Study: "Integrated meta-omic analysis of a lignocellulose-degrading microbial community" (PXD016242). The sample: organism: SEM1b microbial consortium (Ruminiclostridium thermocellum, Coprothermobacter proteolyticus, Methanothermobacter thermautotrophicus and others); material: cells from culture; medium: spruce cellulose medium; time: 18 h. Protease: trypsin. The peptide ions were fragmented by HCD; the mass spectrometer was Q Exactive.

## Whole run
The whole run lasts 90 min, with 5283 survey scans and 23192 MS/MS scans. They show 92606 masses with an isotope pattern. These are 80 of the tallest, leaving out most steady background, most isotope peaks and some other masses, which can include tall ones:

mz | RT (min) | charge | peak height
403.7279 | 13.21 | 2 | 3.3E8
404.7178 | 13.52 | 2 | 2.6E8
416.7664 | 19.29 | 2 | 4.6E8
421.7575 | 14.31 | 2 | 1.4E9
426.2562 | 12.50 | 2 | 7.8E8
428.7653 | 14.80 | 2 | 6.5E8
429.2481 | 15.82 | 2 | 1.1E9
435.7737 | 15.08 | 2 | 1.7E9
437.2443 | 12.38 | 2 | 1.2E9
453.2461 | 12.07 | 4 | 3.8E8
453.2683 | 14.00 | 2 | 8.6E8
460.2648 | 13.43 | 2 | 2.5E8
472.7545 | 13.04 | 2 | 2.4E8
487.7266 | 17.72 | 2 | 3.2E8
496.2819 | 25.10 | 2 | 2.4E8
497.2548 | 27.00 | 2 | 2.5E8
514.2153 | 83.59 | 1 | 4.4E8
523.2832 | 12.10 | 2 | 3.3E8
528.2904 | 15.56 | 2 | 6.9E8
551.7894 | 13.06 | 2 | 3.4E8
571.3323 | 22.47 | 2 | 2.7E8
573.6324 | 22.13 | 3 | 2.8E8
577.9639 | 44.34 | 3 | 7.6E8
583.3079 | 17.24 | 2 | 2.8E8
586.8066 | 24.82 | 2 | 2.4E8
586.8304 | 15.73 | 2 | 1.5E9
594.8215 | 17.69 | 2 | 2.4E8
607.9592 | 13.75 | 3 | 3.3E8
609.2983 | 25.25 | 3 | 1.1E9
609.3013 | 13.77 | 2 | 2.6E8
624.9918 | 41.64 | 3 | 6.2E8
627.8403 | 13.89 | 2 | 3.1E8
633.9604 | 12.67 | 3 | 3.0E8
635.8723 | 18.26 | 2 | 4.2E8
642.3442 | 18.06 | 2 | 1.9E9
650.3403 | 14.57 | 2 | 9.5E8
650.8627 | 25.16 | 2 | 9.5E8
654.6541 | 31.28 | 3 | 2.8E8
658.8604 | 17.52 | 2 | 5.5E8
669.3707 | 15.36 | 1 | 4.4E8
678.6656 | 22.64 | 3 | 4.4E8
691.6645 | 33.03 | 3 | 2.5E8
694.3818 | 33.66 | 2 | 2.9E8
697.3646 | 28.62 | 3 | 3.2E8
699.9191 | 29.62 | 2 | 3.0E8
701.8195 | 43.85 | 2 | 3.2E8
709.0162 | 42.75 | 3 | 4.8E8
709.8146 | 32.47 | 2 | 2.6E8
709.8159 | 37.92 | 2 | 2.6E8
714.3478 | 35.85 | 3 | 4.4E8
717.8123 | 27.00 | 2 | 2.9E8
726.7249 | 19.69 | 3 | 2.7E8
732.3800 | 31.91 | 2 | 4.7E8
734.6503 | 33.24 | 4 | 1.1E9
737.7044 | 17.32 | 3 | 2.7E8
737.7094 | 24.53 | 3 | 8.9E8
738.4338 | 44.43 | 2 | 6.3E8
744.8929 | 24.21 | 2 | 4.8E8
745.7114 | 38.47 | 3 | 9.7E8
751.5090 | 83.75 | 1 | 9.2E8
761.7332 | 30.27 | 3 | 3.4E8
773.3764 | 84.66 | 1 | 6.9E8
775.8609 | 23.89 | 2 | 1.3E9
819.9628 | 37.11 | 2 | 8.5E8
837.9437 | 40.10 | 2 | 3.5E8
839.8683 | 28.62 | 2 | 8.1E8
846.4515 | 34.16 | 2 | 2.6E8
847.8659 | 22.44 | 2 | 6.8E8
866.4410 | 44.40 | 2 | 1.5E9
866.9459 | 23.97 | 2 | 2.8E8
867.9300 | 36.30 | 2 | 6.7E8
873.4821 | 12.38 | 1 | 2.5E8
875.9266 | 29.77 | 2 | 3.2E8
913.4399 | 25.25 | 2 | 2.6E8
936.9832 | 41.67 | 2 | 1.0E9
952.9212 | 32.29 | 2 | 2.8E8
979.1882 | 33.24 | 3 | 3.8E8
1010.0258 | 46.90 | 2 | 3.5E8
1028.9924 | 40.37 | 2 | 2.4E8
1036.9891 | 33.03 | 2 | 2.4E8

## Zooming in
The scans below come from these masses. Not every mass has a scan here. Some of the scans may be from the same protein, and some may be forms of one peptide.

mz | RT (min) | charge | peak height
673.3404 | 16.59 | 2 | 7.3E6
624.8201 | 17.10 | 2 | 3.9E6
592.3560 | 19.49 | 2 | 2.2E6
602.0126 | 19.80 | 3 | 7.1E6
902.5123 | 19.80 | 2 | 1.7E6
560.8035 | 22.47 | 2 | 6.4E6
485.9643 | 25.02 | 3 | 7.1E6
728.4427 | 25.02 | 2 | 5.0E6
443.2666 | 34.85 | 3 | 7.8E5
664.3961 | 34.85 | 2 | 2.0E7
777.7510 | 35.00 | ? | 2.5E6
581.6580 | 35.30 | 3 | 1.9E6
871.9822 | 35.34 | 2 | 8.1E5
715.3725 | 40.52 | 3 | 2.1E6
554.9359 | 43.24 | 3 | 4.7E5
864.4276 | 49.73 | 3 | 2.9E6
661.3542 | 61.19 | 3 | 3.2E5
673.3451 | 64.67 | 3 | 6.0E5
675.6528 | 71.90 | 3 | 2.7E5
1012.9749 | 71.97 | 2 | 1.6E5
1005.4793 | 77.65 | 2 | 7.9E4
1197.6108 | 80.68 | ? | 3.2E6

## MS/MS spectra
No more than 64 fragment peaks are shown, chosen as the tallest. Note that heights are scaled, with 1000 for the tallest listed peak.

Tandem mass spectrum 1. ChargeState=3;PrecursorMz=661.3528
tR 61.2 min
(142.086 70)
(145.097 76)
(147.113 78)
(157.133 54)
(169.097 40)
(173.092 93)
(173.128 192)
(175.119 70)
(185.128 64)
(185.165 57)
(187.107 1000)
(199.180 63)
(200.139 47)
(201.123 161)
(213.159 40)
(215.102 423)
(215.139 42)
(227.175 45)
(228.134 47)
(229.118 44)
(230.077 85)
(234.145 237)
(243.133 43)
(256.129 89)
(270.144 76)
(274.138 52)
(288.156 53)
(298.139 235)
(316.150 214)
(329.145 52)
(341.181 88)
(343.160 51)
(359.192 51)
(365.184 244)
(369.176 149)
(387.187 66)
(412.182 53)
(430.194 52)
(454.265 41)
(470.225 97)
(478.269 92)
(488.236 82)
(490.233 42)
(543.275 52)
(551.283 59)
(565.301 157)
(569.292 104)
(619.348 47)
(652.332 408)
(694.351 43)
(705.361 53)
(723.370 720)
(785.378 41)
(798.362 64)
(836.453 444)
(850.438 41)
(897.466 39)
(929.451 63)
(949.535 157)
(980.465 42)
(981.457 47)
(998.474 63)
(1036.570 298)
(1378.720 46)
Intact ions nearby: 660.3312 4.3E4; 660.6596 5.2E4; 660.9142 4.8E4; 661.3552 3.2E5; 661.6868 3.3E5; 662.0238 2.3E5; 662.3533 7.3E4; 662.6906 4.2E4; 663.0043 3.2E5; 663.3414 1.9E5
Fragment annotation: 145.097: internal-TA-28, 147.113: y1, 157.133: internal-IA-28, 173.092: internal-TA, 173.128: internal-VT-28, 185.128: internal-IA, 187.107: a2, 199.180: internal-LI-28, 200.139: internal-NL-28, 201.123: internal-VT, 215.102: b2, 227.175: internal-LI, 228.134: internal-NL, 229.118: internal-VE, 234.145: y2, 256.129: internal-TAT-18, 274.138: internal-TAT, 288.156: a3, 298.139: b3-18, 316.150: b3, 343.160: internal-VEN, 359.192: a4, 365.184: y3, 369.176: b4-18, 387.187: b4, 470.225: b5-18, 478.269: y4, 488.236: b5, 565.301: y5, 569.292: b6-18, 652.332: y6, 705.361: y7-18, 723.370: y7, 836.453: y8, 949.535: y9, 1036.570: y10
Peptide matches:
1. DVTATVENLSLIASSIMSK isolated at M+3 [98%]

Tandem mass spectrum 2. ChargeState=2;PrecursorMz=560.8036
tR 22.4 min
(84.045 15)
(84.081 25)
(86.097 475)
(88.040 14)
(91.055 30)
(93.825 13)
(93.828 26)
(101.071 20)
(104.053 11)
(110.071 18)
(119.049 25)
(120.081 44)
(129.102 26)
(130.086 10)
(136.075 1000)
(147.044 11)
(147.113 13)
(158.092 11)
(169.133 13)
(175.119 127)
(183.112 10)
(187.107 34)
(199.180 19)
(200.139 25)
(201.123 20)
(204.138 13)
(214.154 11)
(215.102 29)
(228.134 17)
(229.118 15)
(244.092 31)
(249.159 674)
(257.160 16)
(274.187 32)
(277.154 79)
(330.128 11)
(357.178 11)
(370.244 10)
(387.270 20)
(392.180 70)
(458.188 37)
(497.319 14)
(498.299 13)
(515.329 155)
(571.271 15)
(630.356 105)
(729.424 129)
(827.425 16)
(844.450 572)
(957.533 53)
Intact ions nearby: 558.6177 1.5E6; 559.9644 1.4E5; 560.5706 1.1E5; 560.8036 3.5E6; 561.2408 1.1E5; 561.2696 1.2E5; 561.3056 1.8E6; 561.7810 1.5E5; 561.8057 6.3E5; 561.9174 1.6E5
Fragment annotation: 84.045: imm. Q-17, 86.097: imm. L/I, 88.040: imm. D, 101.071: imm. Q, 136.075: imm. Y, 158.092: y1-17, 175.119: y1, 187.107: internal-DV-28, 201.123: internal-ID-28, 215.102: internal-DV, 229.118: internal-ID, 244.092: internal-DQ, 249.159: a2, 257.160: y2-17, 274.187: y2, 277.154: b2, 330.128: internal-DVD, 357.178: internal-DQL, 370.244: y3-17, 387.270: y3, 392.180: b3, 458.188: internal-DVDQ, 497.319: y4-18, 498.299: y4-17, 515.329: y4, 630.356: y5, 729.424: y6, 827.425: y7-17, 844.450: y7, 957.533: y8
Peptide matches:
1. YIDVDQLVR [99%]

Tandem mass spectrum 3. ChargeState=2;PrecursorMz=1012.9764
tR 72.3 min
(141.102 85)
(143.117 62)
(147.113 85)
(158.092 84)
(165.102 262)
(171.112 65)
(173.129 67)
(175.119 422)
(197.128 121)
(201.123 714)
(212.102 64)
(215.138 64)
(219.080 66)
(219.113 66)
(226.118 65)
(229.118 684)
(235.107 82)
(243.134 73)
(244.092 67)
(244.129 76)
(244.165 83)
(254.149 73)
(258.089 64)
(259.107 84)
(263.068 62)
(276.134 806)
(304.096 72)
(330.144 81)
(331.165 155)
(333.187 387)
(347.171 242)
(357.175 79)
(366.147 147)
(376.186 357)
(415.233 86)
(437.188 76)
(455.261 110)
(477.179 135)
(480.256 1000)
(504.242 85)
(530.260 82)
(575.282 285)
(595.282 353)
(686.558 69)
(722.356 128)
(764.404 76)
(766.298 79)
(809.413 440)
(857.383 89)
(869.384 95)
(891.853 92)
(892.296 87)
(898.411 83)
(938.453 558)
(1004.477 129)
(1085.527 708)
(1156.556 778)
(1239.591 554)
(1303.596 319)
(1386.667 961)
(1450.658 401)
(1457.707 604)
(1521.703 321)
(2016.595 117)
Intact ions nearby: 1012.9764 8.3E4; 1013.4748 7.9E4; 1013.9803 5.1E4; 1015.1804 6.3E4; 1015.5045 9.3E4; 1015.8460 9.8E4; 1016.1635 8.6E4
Fragment annotation: 158.092: y1-17, 175.119: y1, 197.128: internal-TL-18, 201.123: a2, 215.138: internal-TL, 219.080: internal-M(+15.99)A, 219.113: internal-AF, 229.118: b2, 235.107: internal-FS, 276.134: internal-FQ, 333.187: y3, 347.171: internal-FQA, 366.147: internal-AFM(+15.99), 376.186: b3, 437.188: internal-AFM(+15.99)A, 480.256: y4, 504.242: b4, 575.282: b5, 595.282: y5, 722.356: b6, 809.413: y7, 869.384: b7, 938.453: y8, 1085.527: y9, 1156.556: y10, 1239.591: y11-64, 1303.596: y11, 1386.667: y12-64, 1450.658: y12, 1457.707: y13-64, 1521.703: y13
Peptide matches:
1. DLFQAFM(+15.99)AFETLDFSAR [99%]

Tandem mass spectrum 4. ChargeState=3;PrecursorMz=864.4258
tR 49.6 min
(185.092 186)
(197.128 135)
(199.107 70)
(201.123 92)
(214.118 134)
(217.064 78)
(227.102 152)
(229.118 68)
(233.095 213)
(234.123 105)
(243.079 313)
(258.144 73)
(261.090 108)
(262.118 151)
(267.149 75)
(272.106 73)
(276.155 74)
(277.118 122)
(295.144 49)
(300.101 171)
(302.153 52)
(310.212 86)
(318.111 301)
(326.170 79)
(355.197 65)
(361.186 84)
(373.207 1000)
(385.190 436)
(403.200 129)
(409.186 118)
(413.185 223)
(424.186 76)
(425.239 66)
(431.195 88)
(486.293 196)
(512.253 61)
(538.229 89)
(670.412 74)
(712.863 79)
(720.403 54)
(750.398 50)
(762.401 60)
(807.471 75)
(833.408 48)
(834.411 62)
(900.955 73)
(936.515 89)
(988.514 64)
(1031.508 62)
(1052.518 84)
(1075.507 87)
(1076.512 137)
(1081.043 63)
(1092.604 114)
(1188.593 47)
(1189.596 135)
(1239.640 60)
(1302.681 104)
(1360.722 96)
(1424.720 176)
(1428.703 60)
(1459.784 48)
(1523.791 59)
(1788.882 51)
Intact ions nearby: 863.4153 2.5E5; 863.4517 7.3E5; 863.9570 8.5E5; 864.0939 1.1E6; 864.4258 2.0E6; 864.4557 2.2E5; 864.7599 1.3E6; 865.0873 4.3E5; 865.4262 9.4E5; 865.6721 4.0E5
Fragment annotation: 199.107: internal-PE-28, 201.123: internal-EV-28, 227.102: internal-PE, 229.118: internal-EV, 233.095: a2, 243.079: b2-18, 258.144: y2-18, 261.090: b2, 267.149: internal-FF-28, 276.155: y2, 277.118: internal-FE, 295.144: internal-FF, 300.101: b3-18, 302.153: internal-MGI, 318.111: b3, 355.197: y3-18, 373.207: y3, 403.200: a4, 413.185: b4-18, 424.186: internal-FFE, 431.195: b4, 486.293: y4, 512.253: b5-18, 670.412: y6, 712.863: y13(2+), 762.401: y14(2+), 807.471: y7, 936.515: y8, 1031.508: y18(2+), 1081.043: y19(2+), 1092.604: y10, 1239.640: y11, 1360.722: y13-64, 1424.720: y13, 1459.784: y14-64, 1523.791: y14
Peptide matches:
1. EMGIVN(+0.98)FFEVGQM(+15.99)GVEHALLPEK [75%]
2. EMGIVNFFEVGQM(+15.99)GVEHALLPEK isolated at M+1 [10%]

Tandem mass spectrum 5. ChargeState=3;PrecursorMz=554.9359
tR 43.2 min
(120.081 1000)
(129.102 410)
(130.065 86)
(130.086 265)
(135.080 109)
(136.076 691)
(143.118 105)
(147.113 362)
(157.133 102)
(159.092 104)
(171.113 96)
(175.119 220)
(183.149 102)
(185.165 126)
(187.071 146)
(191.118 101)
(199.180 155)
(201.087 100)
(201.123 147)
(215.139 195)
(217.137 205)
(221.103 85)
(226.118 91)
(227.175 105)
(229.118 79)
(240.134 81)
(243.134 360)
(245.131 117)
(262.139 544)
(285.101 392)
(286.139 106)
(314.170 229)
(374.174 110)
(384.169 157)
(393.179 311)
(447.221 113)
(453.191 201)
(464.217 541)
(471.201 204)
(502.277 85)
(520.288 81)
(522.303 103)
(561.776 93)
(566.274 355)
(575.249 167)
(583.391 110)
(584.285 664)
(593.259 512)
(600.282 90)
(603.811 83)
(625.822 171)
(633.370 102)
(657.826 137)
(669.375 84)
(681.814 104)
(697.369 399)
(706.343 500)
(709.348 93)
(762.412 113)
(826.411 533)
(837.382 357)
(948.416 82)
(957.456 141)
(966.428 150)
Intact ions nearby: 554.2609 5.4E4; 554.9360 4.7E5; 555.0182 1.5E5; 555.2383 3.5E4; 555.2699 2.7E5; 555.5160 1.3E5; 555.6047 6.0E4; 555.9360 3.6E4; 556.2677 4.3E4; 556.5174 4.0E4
Fragment annotation: 129.102: y1-18, 130.086: y1-17, 147.113: y1, 199.180: internal-IL-28, 201.087: internal-EA, 201.123: internal-SI, 215.139: internal-LE-28, 217.137: internal-ML-28, 221.103: b2-64, 227.175: internal-IL, 243.134: internal-LE, 245.131: internal-ML, 262.139: y2, 285.101: b2, 314.170: internal-LEA, 374.174: internal-LEM, 384.169: b3, 393.179: y3, 453.191: b4-18, 464.217: y4, 471.201: b4, 520.288: b5-64, 566.274: b5-18, 575.249: y5-18, 584.285: b5, 593.259: y5, 633.370: b6-64, 669.375: a6, 697.369: b6, 706.343: y6, 762.412: b7-64, 826.411: b7, 837.382: y7, 948.416: y8-18, 957.456: b8, 966.428: y8
Peptide matches:
1. HM(+15.99)VSILEMLEAMDK [99%]

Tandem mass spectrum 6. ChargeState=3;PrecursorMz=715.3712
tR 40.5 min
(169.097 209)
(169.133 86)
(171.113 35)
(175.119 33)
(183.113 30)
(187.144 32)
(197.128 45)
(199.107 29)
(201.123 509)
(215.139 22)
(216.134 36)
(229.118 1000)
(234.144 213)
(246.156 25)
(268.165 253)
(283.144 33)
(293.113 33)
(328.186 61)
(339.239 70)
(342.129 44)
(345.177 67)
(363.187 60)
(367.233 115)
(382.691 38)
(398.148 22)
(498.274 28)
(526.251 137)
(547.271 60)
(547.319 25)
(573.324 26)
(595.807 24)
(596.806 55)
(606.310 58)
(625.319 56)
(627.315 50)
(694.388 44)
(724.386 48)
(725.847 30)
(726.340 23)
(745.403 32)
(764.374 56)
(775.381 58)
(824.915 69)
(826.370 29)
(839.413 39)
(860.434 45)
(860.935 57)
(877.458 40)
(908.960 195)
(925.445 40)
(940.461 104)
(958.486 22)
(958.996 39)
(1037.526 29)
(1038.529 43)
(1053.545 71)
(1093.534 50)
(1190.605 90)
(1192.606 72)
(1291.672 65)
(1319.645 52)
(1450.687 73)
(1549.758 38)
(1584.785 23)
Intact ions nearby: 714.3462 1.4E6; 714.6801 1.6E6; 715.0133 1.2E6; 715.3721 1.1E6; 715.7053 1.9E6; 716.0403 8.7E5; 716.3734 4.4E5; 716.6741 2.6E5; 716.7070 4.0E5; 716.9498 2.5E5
Fragment annotation: 169.097: internal-PA, 169.133: internal-VP-28, 171.113: internal-AV, 187.144: internal-LT-28, 197.128: internal-VP, 201.123: a2, 215.139: internal-LT, 216.134: y2-18, 229.118: b2, 234.144: y2, 268.165: internal-VPA, 293.113: internal-YE, 328.186: b3, 345.177: y3-18, 363.187: y3, 367.233: internal-VPAV, 398.148: internal-MEH, 498.274: internal-PAVVM, 526.251: y4, 595.807: y10(2+), 606.310: y16(3+), 625.319: y5, 627.315: internal-PAVVME, 724.386: y6, 725.847: y12(2+), 775.381: y13(2+), 824.915: y14(2+), 839.413: y7, 860.434: y15(2+), 860.935: y15(2+)+i, 908.960: y16(2+), 940.461: y8, 958.486: y17(2+), 958.996: y17(2+)+i, 1053.545: y9, 1190.605: y10, 1319.645: y11, 1450.687: y12, 1549.758: y13
Peptide matches:
1. VEVPAVVMEHLTDVVYESK [99%]

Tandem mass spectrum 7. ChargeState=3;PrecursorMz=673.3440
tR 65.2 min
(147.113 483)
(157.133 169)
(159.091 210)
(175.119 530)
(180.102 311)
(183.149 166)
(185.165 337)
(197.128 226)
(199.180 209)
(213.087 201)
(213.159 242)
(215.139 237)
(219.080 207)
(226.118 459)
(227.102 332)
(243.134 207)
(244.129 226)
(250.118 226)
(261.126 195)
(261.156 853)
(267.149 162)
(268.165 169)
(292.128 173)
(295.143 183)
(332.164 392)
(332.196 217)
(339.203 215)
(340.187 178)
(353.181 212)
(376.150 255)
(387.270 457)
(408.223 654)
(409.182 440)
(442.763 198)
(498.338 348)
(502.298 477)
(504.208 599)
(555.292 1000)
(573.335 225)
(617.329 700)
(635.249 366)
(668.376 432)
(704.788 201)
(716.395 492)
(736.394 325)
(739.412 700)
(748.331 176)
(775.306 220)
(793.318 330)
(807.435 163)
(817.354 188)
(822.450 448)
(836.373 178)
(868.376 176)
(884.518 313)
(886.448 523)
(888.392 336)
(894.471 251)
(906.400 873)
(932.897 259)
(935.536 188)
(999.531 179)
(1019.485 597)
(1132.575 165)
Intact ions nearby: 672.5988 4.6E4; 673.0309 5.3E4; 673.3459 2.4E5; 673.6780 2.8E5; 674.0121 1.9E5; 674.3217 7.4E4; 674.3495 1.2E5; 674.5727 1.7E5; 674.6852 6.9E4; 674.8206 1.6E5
Fragment annotation: 147.113: y1, 183.149: a2, 244.129: y2-17, 261.156: y2, 376.150: internal-PDY, 408.223: y3, 504.208: internal-PDYQ, 635.249: internal-PDYQM, 748.331: b6, 817.354: b7-18, 886.448: y7, 888.392: b8-18, 906.400: b8, 999.531: y8, 1019.485: b9, 1132.575: b10
Peptide matches:
1. IPDYQMSALLMAIYFNK [90%]

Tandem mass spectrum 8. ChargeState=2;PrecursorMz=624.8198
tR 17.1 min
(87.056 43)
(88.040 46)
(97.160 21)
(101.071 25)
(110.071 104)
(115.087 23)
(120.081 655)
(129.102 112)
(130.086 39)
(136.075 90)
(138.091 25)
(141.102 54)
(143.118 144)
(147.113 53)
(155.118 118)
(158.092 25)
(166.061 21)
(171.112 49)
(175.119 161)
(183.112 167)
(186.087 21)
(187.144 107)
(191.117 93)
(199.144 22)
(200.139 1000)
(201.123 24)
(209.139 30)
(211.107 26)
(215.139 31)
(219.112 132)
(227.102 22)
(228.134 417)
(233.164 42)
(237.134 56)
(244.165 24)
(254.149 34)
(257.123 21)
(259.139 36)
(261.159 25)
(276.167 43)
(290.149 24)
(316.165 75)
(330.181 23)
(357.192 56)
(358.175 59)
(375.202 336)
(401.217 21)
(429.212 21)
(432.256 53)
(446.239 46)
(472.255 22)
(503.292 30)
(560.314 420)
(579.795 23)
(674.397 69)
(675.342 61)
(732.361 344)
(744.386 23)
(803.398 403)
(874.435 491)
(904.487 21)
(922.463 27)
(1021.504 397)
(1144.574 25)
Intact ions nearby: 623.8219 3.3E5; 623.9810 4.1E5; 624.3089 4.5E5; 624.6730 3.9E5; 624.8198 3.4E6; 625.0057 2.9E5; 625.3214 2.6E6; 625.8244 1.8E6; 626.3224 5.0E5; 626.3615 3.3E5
Fragment annotation: 87.056: a1, 88.040: imm. D, 120.081: imm. F, 158.092: y1-17, 175.119: y1, 183.112: internal-VT-18, 186.087: internal-GAG, 191.117: internal-FA-28, 200.139: a2, 201.123: internal-VT, 211.107: b2-17, 219.112: internal-FA, 228.134: b2, 233.164: internal-LF-28, 259.139: y2-17, 261.159: internal-LF, 276.167: y2, 290.149: internal-FAA, 357.192: b3-18, 358.175: b3-17, 375.202: b3, 429.212: b4-17, 432.256: y4, 446.239: b4, 503.292: y5, 560.314: y6, 675.342: y7, 732.361: y8, 803.398: y9, 874.435: y10, 1021.504: y11
Peptide matches:
1. NLFAAGDGAGVTR [99%]

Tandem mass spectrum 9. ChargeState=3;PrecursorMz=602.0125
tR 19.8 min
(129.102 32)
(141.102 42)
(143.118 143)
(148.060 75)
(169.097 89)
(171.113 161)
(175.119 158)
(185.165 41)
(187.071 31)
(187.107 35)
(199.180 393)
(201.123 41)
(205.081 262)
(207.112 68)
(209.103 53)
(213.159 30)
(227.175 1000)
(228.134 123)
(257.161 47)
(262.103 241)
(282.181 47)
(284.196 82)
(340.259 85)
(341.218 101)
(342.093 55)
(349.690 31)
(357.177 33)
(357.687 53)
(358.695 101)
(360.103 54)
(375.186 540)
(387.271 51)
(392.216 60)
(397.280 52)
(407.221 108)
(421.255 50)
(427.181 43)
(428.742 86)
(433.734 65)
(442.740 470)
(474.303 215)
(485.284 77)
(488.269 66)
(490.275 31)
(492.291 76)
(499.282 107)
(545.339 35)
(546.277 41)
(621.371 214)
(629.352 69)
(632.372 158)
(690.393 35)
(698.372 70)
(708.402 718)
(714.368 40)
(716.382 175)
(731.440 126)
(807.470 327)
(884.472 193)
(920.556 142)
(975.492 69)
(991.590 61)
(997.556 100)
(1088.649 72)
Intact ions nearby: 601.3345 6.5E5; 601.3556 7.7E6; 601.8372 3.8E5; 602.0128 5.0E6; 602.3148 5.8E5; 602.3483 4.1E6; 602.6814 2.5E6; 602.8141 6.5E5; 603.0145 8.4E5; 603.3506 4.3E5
Fragment annotation: 141.102: internal-PA-28, 143.118: a2, 169.097: internal-PA, 171.113: b2, 175.119: y1, 185.165: internal-VL-28, 187.107: internal-VS, 201.123: internal-SI, 209.103: internal-HA, 213.159: internal-VL, 257.161: y2-17, 282.181: internal-PAL, 284.196: b3, 349.690: b7-18(2+), 358.695: b7(2+), 387.271: y3, 407.221: b8(2+), 421.255: b4, 433.734: b9-18(2+), 442.740: b9(2+), 474.303: y4, 490.275: b10-18(2+), 492.291: b5, 499.282: b10(2+), 621.371: y5, 629.352: b6, 690.393: y6-18, 698.372: b7-18, 708.402: y6, 716.382: b7, 807.470: y7, 884.472: b9, 920.556: y8, 991.590: y9, 997.556: b10, 1088.649: y10
Peptide matches:
1. AVLHAHSPALVSFSIVR [99%]

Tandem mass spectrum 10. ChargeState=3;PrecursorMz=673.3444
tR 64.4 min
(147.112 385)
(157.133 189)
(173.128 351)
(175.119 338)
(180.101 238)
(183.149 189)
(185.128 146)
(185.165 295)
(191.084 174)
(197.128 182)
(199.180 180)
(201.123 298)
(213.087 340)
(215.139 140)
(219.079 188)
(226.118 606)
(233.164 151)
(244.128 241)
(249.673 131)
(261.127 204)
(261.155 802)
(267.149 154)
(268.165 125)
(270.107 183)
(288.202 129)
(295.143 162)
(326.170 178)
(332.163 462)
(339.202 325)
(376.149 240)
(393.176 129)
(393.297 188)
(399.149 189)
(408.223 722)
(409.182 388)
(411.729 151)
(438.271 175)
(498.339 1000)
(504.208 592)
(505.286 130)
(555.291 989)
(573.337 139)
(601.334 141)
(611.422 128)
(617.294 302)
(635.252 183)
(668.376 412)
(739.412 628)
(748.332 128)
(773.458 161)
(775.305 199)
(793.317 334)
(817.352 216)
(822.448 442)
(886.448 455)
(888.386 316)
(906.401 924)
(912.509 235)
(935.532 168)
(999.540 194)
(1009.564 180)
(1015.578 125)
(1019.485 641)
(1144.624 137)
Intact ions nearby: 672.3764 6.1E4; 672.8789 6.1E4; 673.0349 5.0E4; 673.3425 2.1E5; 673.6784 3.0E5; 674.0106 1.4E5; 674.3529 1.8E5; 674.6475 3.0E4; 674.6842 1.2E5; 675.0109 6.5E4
The same precursor as scan 7. Recurring here: scan 7's b6, b8, b9, y1, y2, y3, y7 and y8.
Fragment annotation: 147.112: y1, 183.149: a2, 244.128: y2-17, 261.155: y2, 326.170: b3, 376.149: internal-PDY, 408.223: y3, 504.208: internal-PDYQ, 617.294: b5, 635.252: internal-PDYQM, 748.332: b6, 817.352: b7-18, 886.448: y7, 888.386: b8-18, 906.401: b8, 999.540: y8, 1019.485: b9
Peptide matches:
1. IPDYQMSALLMAIYFNK [99%]

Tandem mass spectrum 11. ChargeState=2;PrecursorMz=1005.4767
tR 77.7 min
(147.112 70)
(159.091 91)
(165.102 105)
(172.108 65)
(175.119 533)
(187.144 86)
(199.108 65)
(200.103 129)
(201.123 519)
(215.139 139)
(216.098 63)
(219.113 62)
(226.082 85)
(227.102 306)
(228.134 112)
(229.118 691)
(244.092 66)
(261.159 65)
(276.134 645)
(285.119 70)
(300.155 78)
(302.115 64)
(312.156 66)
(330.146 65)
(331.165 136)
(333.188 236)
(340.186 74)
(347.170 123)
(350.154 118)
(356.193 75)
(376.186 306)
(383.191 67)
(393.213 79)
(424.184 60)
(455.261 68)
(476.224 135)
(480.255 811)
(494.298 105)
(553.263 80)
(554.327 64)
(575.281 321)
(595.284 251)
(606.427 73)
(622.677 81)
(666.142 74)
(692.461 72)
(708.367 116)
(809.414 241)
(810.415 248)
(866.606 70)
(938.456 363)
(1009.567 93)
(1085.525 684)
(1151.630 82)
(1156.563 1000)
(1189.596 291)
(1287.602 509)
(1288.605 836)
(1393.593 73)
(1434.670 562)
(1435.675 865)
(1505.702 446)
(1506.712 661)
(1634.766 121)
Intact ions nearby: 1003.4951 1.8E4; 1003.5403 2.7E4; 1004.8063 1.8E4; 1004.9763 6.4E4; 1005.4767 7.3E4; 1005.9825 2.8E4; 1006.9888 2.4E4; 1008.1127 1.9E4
Fragment annotation: 172.108: internal-QA-28, 175.119: y1, 187.144: internal-TL-28, 200.103: internal-QA, 201.123: a2, 215.139: internal-TL, 219.113: internal-AF, 229.118: b2, 261.159: internal-LF, 276.134: internal-FQ, 333.188: y3, 347.170: internal-FQA, 350.154: internal-AFM, 376.186: b3, 480.255: y4, 575.281: b5, 595.284: y5, 708.367: y6, 809.414: y7, 810.415: y7+i, 938.456: y8, 1085.525: y9, 1156.563: y10, 1287.602: y11, 1288.605: y11+i, 1434.670: y12, 1435.675: y12+i, 1505.702: y13, 1506.712: y13+i
Peptide matches:
1. DLFQAFMAFETLDFSAR isolated at M+1 [99%]

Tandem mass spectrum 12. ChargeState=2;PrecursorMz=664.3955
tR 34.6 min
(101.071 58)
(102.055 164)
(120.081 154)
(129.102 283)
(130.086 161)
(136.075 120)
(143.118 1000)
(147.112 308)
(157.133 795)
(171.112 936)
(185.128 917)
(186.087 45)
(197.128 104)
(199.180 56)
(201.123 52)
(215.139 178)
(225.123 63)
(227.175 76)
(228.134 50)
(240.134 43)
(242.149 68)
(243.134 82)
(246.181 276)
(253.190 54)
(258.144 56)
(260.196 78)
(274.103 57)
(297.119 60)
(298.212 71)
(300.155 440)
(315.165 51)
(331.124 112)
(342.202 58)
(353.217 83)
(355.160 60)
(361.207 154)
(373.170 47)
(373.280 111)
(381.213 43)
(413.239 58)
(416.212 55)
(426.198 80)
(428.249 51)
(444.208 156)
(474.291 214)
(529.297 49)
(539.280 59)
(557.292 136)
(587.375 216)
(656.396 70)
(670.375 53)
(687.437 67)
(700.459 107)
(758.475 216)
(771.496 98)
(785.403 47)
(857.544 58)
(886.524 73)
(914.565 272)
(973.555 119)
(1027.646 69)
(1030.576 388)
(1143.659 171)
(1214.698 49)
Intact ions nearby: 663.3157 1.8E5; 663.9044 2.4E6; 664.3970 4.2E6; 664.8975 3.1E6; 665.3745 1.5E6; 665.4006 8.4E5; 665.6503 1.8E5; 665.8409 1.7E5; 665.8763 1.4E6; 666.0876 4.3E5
Fragment annotation: 129.102: y1-18, 130.086: y1-17, 143.118: internal-IG-28, 147.112: y1, 157.133: a2, 171.112: internal-IG, 185.128: b2, 199.180: internal-II-28, 227.175: internal-II, 240.134: internal-IGS-18, 242.149: internal-AIG, 246.181: y2, 258.144: internal-IGS, 274.103: internal-SN(+0.98)A, 298.212: b3, 300.155: internal-N(+0.98)AI, 331.124: internal-GSN(+0.98)A, 342.202: internal-ILD, 361.207: y3, 373.170: internal-IGSN(+0.98), 413.239: internal-N(+0.98)AII, 474.291: y4, 529.297: a6, 539.280: b6-18, 557.292: b6, 587.375: y5, 700.459: y6, 771.496: y7, 886.524: y8, 973.555: y9, 1030.576: y10, 1143.659: y11, 1214.698: y12
Peptide matches:
1. LAIGSN(+0.98)AIILDVK [99%]

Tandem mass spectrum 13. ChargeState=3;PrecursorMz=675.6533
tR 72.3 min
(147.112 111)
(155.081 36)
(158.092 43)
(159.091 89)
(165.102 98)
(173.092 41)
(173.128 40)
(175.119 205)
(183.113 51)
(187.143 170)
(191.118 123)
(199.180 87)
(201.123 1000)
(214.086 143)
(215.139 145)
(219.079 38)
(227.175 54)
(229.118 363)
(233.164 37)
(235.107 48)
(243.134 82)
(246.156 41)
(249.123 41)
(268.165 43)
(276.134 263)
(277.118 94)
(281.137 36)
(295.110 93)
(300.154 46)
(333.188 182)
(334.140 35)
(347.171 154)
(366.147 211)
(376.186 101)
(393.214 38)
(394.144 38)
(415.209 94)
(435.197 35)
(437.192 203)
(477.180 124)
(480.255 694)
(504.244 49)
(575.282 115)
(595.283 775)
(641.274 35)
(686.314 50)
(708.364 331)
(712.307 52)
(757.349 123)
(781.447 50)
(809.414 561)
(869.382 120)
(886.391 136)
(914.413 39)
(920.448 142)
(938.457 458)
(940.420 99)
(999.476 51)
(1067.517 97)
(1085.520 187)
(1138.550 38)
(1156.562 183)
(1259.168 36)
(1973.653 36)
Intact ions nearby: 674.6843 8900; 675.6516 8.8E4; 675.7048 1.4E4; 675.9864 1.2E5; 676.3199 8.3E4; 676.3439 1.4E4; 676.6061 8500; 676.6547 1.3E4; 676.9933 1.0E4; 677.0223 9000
The same neutral mass as scan 3, in a different charge state and at about the same time. Shared peaks include scan 3's y1, y3, y4, y5, y7, y8, y9 and y10.
Fragment annotation: 158.092: y1-17, 175.119: y1, 187.143: internal-TL-28, 201.123: a2, 215.139: internal-TL, 219.079: internal-M(+15.99)A, 229.118: b2, 235.107: internal-FS, 246.156: y2, 249.123: internal-FE-28, 276.134: internal-FQ, 277.118: internal-FE, 295.110: internal-FM(+15.99), 333.188: y3, 347.171: internal-FQA, 366.147: internal-AFM(+15.99), 376.186: b3, 480.255: y4, 504.244: b4, 575.282: b5, 595.283: y5, 708.364: y6, 809.414: y7, 869.382: b7, 920.448: y8-18, 938.457: y8, 940.420: b8, 1067.517: y9-18, 1085.520: y9, 1138.550: y10-18, 1156.562: y10
Peptide matches:
1. DLFQAFM(+15.99)AFETLDFSAR [99%]

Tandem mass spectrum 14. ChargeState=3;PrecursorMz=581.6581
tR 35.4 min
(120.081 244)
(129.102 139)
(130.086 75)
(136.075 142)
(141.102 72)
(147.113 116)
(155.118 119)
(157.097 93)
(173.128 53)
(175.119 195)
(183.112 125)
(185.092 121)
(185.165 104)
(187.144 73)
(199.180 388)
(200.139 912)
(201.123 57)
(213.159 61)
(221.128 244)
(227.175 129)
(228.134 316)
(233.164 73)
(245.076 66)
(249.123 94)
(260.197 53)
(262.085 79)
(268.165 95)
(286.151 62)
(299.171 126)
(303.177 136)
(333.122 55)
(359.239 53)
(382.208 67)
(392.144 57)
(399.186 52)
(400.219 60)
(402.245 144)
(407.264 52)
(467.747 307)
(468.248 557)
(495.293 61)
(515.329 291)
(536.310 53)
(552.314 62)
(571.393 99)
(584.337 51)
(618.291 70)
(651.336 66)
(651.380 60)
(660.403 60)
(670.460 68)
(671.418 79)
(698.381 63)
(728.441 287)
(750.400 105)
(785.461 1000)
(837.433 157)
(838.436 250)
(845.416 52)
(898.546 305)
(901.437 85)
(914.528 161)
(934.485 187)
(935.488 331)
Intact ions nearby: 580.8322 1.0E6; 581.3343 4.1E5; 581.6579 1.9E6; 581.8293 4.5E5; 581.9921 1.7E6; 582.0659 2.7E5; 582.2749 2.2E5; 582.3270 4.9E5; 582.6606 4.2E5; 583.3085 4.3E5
Fragment annotation: 129.102: internal-GV-28, 157.097: internal-GV, 175.119: y1, 185.165: internal-VL-28, 200.139: a2, 213.159: internal-VL, 228.134: b2, 262.085: internal-NM(+15.99), 286.151: y2-17, 299.171: b3, 303.177: y2, 333.122: internal-ANM(+15.99), 382.208: b4-18, 400.219: b4, 402.245: y3, 495.293: b5-18, 515.329: y4, 584.337: b6, 671.418: y6, 698.381: b7, 728.441: y7, 785.461: y8, 845.416: b8, 898.546: y9
Peptide matches:
1. NIATLANM(+15.99)LGGGVLVQR [99%]
Looks chimeric with: LLPSVDEFLK, 2+, precursor 580.83. Ions: 147.113: y1, 227.175: b2, 260.197: y2, 407.264: y3, 536.310: y4, 651.336: y5, 750.400: y6, 837.433: y7, 934.485: y8

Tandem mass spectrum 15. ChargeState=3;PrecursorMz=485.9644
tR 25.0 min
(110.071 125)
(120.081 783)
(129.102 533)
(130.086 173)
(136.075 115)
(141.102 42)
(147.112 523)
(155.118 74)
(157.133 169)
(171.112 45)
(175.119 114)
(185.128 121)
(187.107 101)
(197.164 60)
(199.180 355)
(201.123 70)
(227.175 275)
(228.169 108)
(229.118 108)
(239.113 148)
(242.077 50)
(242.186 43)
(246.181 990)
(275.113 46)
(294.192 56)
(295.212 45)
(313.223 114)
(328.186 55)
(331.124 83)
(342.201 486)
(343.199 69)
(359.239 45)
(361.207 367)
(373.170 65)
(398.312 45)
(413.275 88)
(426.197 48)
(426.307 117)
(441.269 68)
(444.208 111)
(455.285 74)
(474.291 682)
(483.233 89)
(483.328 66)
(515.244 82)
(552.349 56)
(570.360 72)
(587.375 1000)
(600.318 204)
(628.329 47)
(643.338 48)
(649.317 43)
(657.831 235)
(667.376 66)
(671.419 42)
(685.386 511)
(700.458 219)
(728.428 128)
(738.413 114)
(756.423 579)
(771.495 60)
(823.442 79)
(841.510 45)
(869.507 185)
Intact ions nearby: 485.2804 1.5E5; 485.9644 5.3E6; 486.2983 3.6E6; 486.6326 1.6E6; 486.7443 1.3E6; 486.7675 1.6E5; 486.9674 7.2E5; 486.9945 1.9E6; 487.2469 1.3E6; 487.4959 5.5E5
Relative to scan 12, the neutral mass is about 128.09 Da heavier. Recurring here: that scan's y1, y2, y3, y4, y5, y6 and y7. Shifted by that mass: scan 12's b2 to 313.223 (b3 here), b3 to 426.307 (b4 here), b6 to 685.386 (b7 here).
Fragment annotation: 129.102: y1-18, 130.086: y1-17, 147.112: y1, 157.133: internal-LA-28, 171.112: internal-IG, 185.128: internal-LA, 199.180: internal-II-28, 201.123: internal-LD-28, 227.175: internal-II, 228.169: y2-18, 229.118: internal-LD, 242.186: b2, 246.181: y2, 294.192: y5(2+), 295.212: b3-18, 313.223: b3, 328.186: internal-LDV, 331.124: internal-GSN(+0.98)A, 342.201: internal-ILD, 343.199: b7(2+), 361.207: y3, 373.170: internal-IGSN(+0.98), 398.312: a4, 426.307: b4, 441.269: internal-ILDV, 455.285: internal-IILD, 474.291: y4, 483.328: b5, 552.349: b6-18, 570.360: b6, 587.375: y5, 667.376: b7-18, 685.386: b7, 700.458: y6, 728.428: a8, 738.413: b8-18, 756.423: b8, 771.495: y7, 841.510: a9, 869.507: b9
Peptide matches:
1. KLAIGSN(+0.98)AIILDVK [99%]

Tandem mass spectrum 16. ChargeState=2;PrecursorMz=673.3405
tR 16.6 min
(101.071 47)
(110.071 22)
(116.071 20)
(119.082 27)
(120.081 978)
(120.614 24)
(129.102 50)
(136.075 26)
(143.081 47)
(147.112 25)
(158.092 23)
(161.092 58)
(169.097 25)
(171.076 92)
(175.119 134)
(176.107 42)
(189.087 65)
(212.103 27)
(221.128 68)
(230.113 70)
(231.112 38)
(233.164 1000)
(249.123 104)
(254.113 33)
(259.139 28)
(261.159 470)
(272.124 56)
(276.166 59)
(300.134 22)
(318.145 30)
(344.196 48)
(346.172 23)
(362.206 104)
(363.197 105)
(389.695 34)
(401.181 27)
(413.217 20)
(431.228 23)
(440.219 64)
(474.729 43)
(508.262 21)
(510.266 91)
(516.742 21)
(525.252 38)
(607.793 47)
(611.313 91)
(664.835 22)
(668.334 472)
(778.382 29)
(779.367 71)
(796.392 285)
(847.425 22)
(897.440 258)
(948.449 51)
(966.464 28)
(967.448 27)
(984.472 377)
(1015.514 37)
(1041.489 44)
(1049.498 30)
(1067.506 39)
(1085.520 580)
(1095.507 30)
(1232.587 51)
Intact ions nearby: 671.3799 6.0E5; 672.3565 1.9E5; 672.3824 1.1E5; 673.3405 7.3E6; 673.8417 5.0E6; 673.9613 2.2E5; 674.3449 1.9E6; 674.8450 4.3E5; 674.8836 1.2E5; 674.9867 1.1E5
Fragment annotation: 101.071: imm. Q, 120.081: imm. F, 158.092: y1-17, 161.092: internal-TS-28, 171.076: internal-TS-18, 175.119: y1, 189.087: internal-TS, 212.103: internal-TQ-18, 221.128: internal-FT-28, 230.113: internal-TQ, 231.112: internal-FT-18, 233.164: a2, 249.123: internal-FT, 259.139: y2-17, 261.159: b2, 276.166: y2, 344.196: b3-18, 346.172: y3-17, 362.206: b3, 363.197: y3, 389.695: y7-18(2+), 431.228: b4-18, 440.219: y8-18(2+), 510.266: y4, 607.793: y11-18(2+), 611.313: y5, 668.334: y6, 778.382: y7-18, 779.367: y7-17, 796.392: y7, 897.440: y8, 967.448: y9-17, 984.472: y9, 1067.506: y10-18, 1085.520: y10, 1232.587: y11
Peptide matches:
1. LFTSTQGTFSTR [99%]

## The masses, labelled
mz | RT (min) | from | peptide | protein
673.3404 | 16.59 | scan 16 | LFTSTQGTFSTR | fucA
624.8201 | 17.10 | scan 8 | NLFAAGDGAGVTR | FAD-dependent protein C-terminal domain-containing protein (F4LV62)
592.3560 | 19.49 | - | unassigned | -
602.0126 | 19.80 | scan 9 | AVLHAHSPALVSFSIVR | fucA
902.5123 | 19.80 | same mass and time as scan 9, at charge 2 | AVLHAHSPALVSFSIVR | fucA
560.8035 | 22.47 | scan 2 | YIDVDQLVR | fucA
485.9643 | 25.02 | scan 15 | KLAIGSN(+0.98)AIILDVK | Pyrimidine-nucleoside phosphorylase (A0A1H3CU02)
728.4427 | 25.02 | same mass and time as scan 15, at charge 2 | KLAIGSN(+0.98)AIILDVK | Pyrimidine-nucleoside phosphorylase (A0A1H3CU02)
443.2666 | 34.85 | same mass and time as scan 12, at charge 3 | LAIGSN(+0.98)AIILDVK | Pyrimidine-nucleoside phosphorylase (A0A1H3CU02)
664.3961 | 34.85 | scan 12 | LAIGSN(+0.98)AIILDVK | Pyrimidine-nucleoside phosphorylase (A0A1H3CU02)
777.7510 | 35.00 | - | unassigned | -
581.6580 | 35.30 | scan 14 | NIATLANM(+15.99)LGGGVLVQR | FAD-dependent protein C-terminal domain-containing protein (F4LV62)
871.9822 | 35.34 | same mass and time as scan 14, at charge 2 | NIATLANM(+15.99)LGGGVLVQR | FAD-dependent protein C-terminal domain-containing protein (F4LV62)
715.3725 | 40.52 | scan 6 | VEVPAVVMEHLTDVVYESK | FAD-dependent protein C-terminal domain-containing protein (F4LV62)
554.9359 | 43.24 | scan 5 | HM(+15.99)VSILEMLEAMDK | FAD-dependent protein C-terminal domain-containing protein (F4LV62)
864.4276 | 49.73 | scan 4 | EMGIVN(+0.98)FFEVGQM(+15.99)GVEHALLPEK (uncertain) | leuC
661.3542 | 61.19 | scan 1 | DVTATVENLSLIASSIMSK isolated at M+3 | Pyrimidine-nucleoside phosphorylase (A0A1H3CU02)
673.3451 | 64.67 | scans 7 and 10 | IPDYQMSALLMAIYFNK | Pyrimidine-nucleoside phosphorylase (A0A1H3CU02)
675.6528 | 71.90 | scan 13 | DLFQAFM(+15.99)AFETLDFSAR | fucA
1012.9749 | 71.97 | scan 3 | DLFQAFM(+15.99)AFETLDFSAR | fucA
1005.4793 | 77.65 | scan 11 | DLFQAFMAFETLDFSAR isolated at M+1 | fucA
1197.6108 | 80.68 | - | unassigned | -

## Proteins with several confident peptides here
- Scans 1, 7, 10, 12 and 15: 4 peptides of Pyrimidine-nucleoside phosphorylase (SAMN05660923_02551, A0A1H3CU02, Tepidimicrobium xylanilyticum). These scans cover residues 33-49 and 169-201 of its 441 residues.
- Scans 2, 3, 9, 11, 13 and 16: 4 peptides of L-fuculose phosphate aldolase FucA (fucA, L7VR51, Thermoclostridium stercorarium). These scans cover residues 92-108, 167-183, 244-255 and 272-280 of its 429 residues.
- Scans 5, 6, 8 and 14: 4 peptides of FAD-dependent protein C-terminal domain-containing protein (TEPIRE1_2817, F4LV62, Tepidanaerobacter acetatoxydans). These scans cover residues 235-253, 323-339, 379-392 and 428-440 of its 461 residues.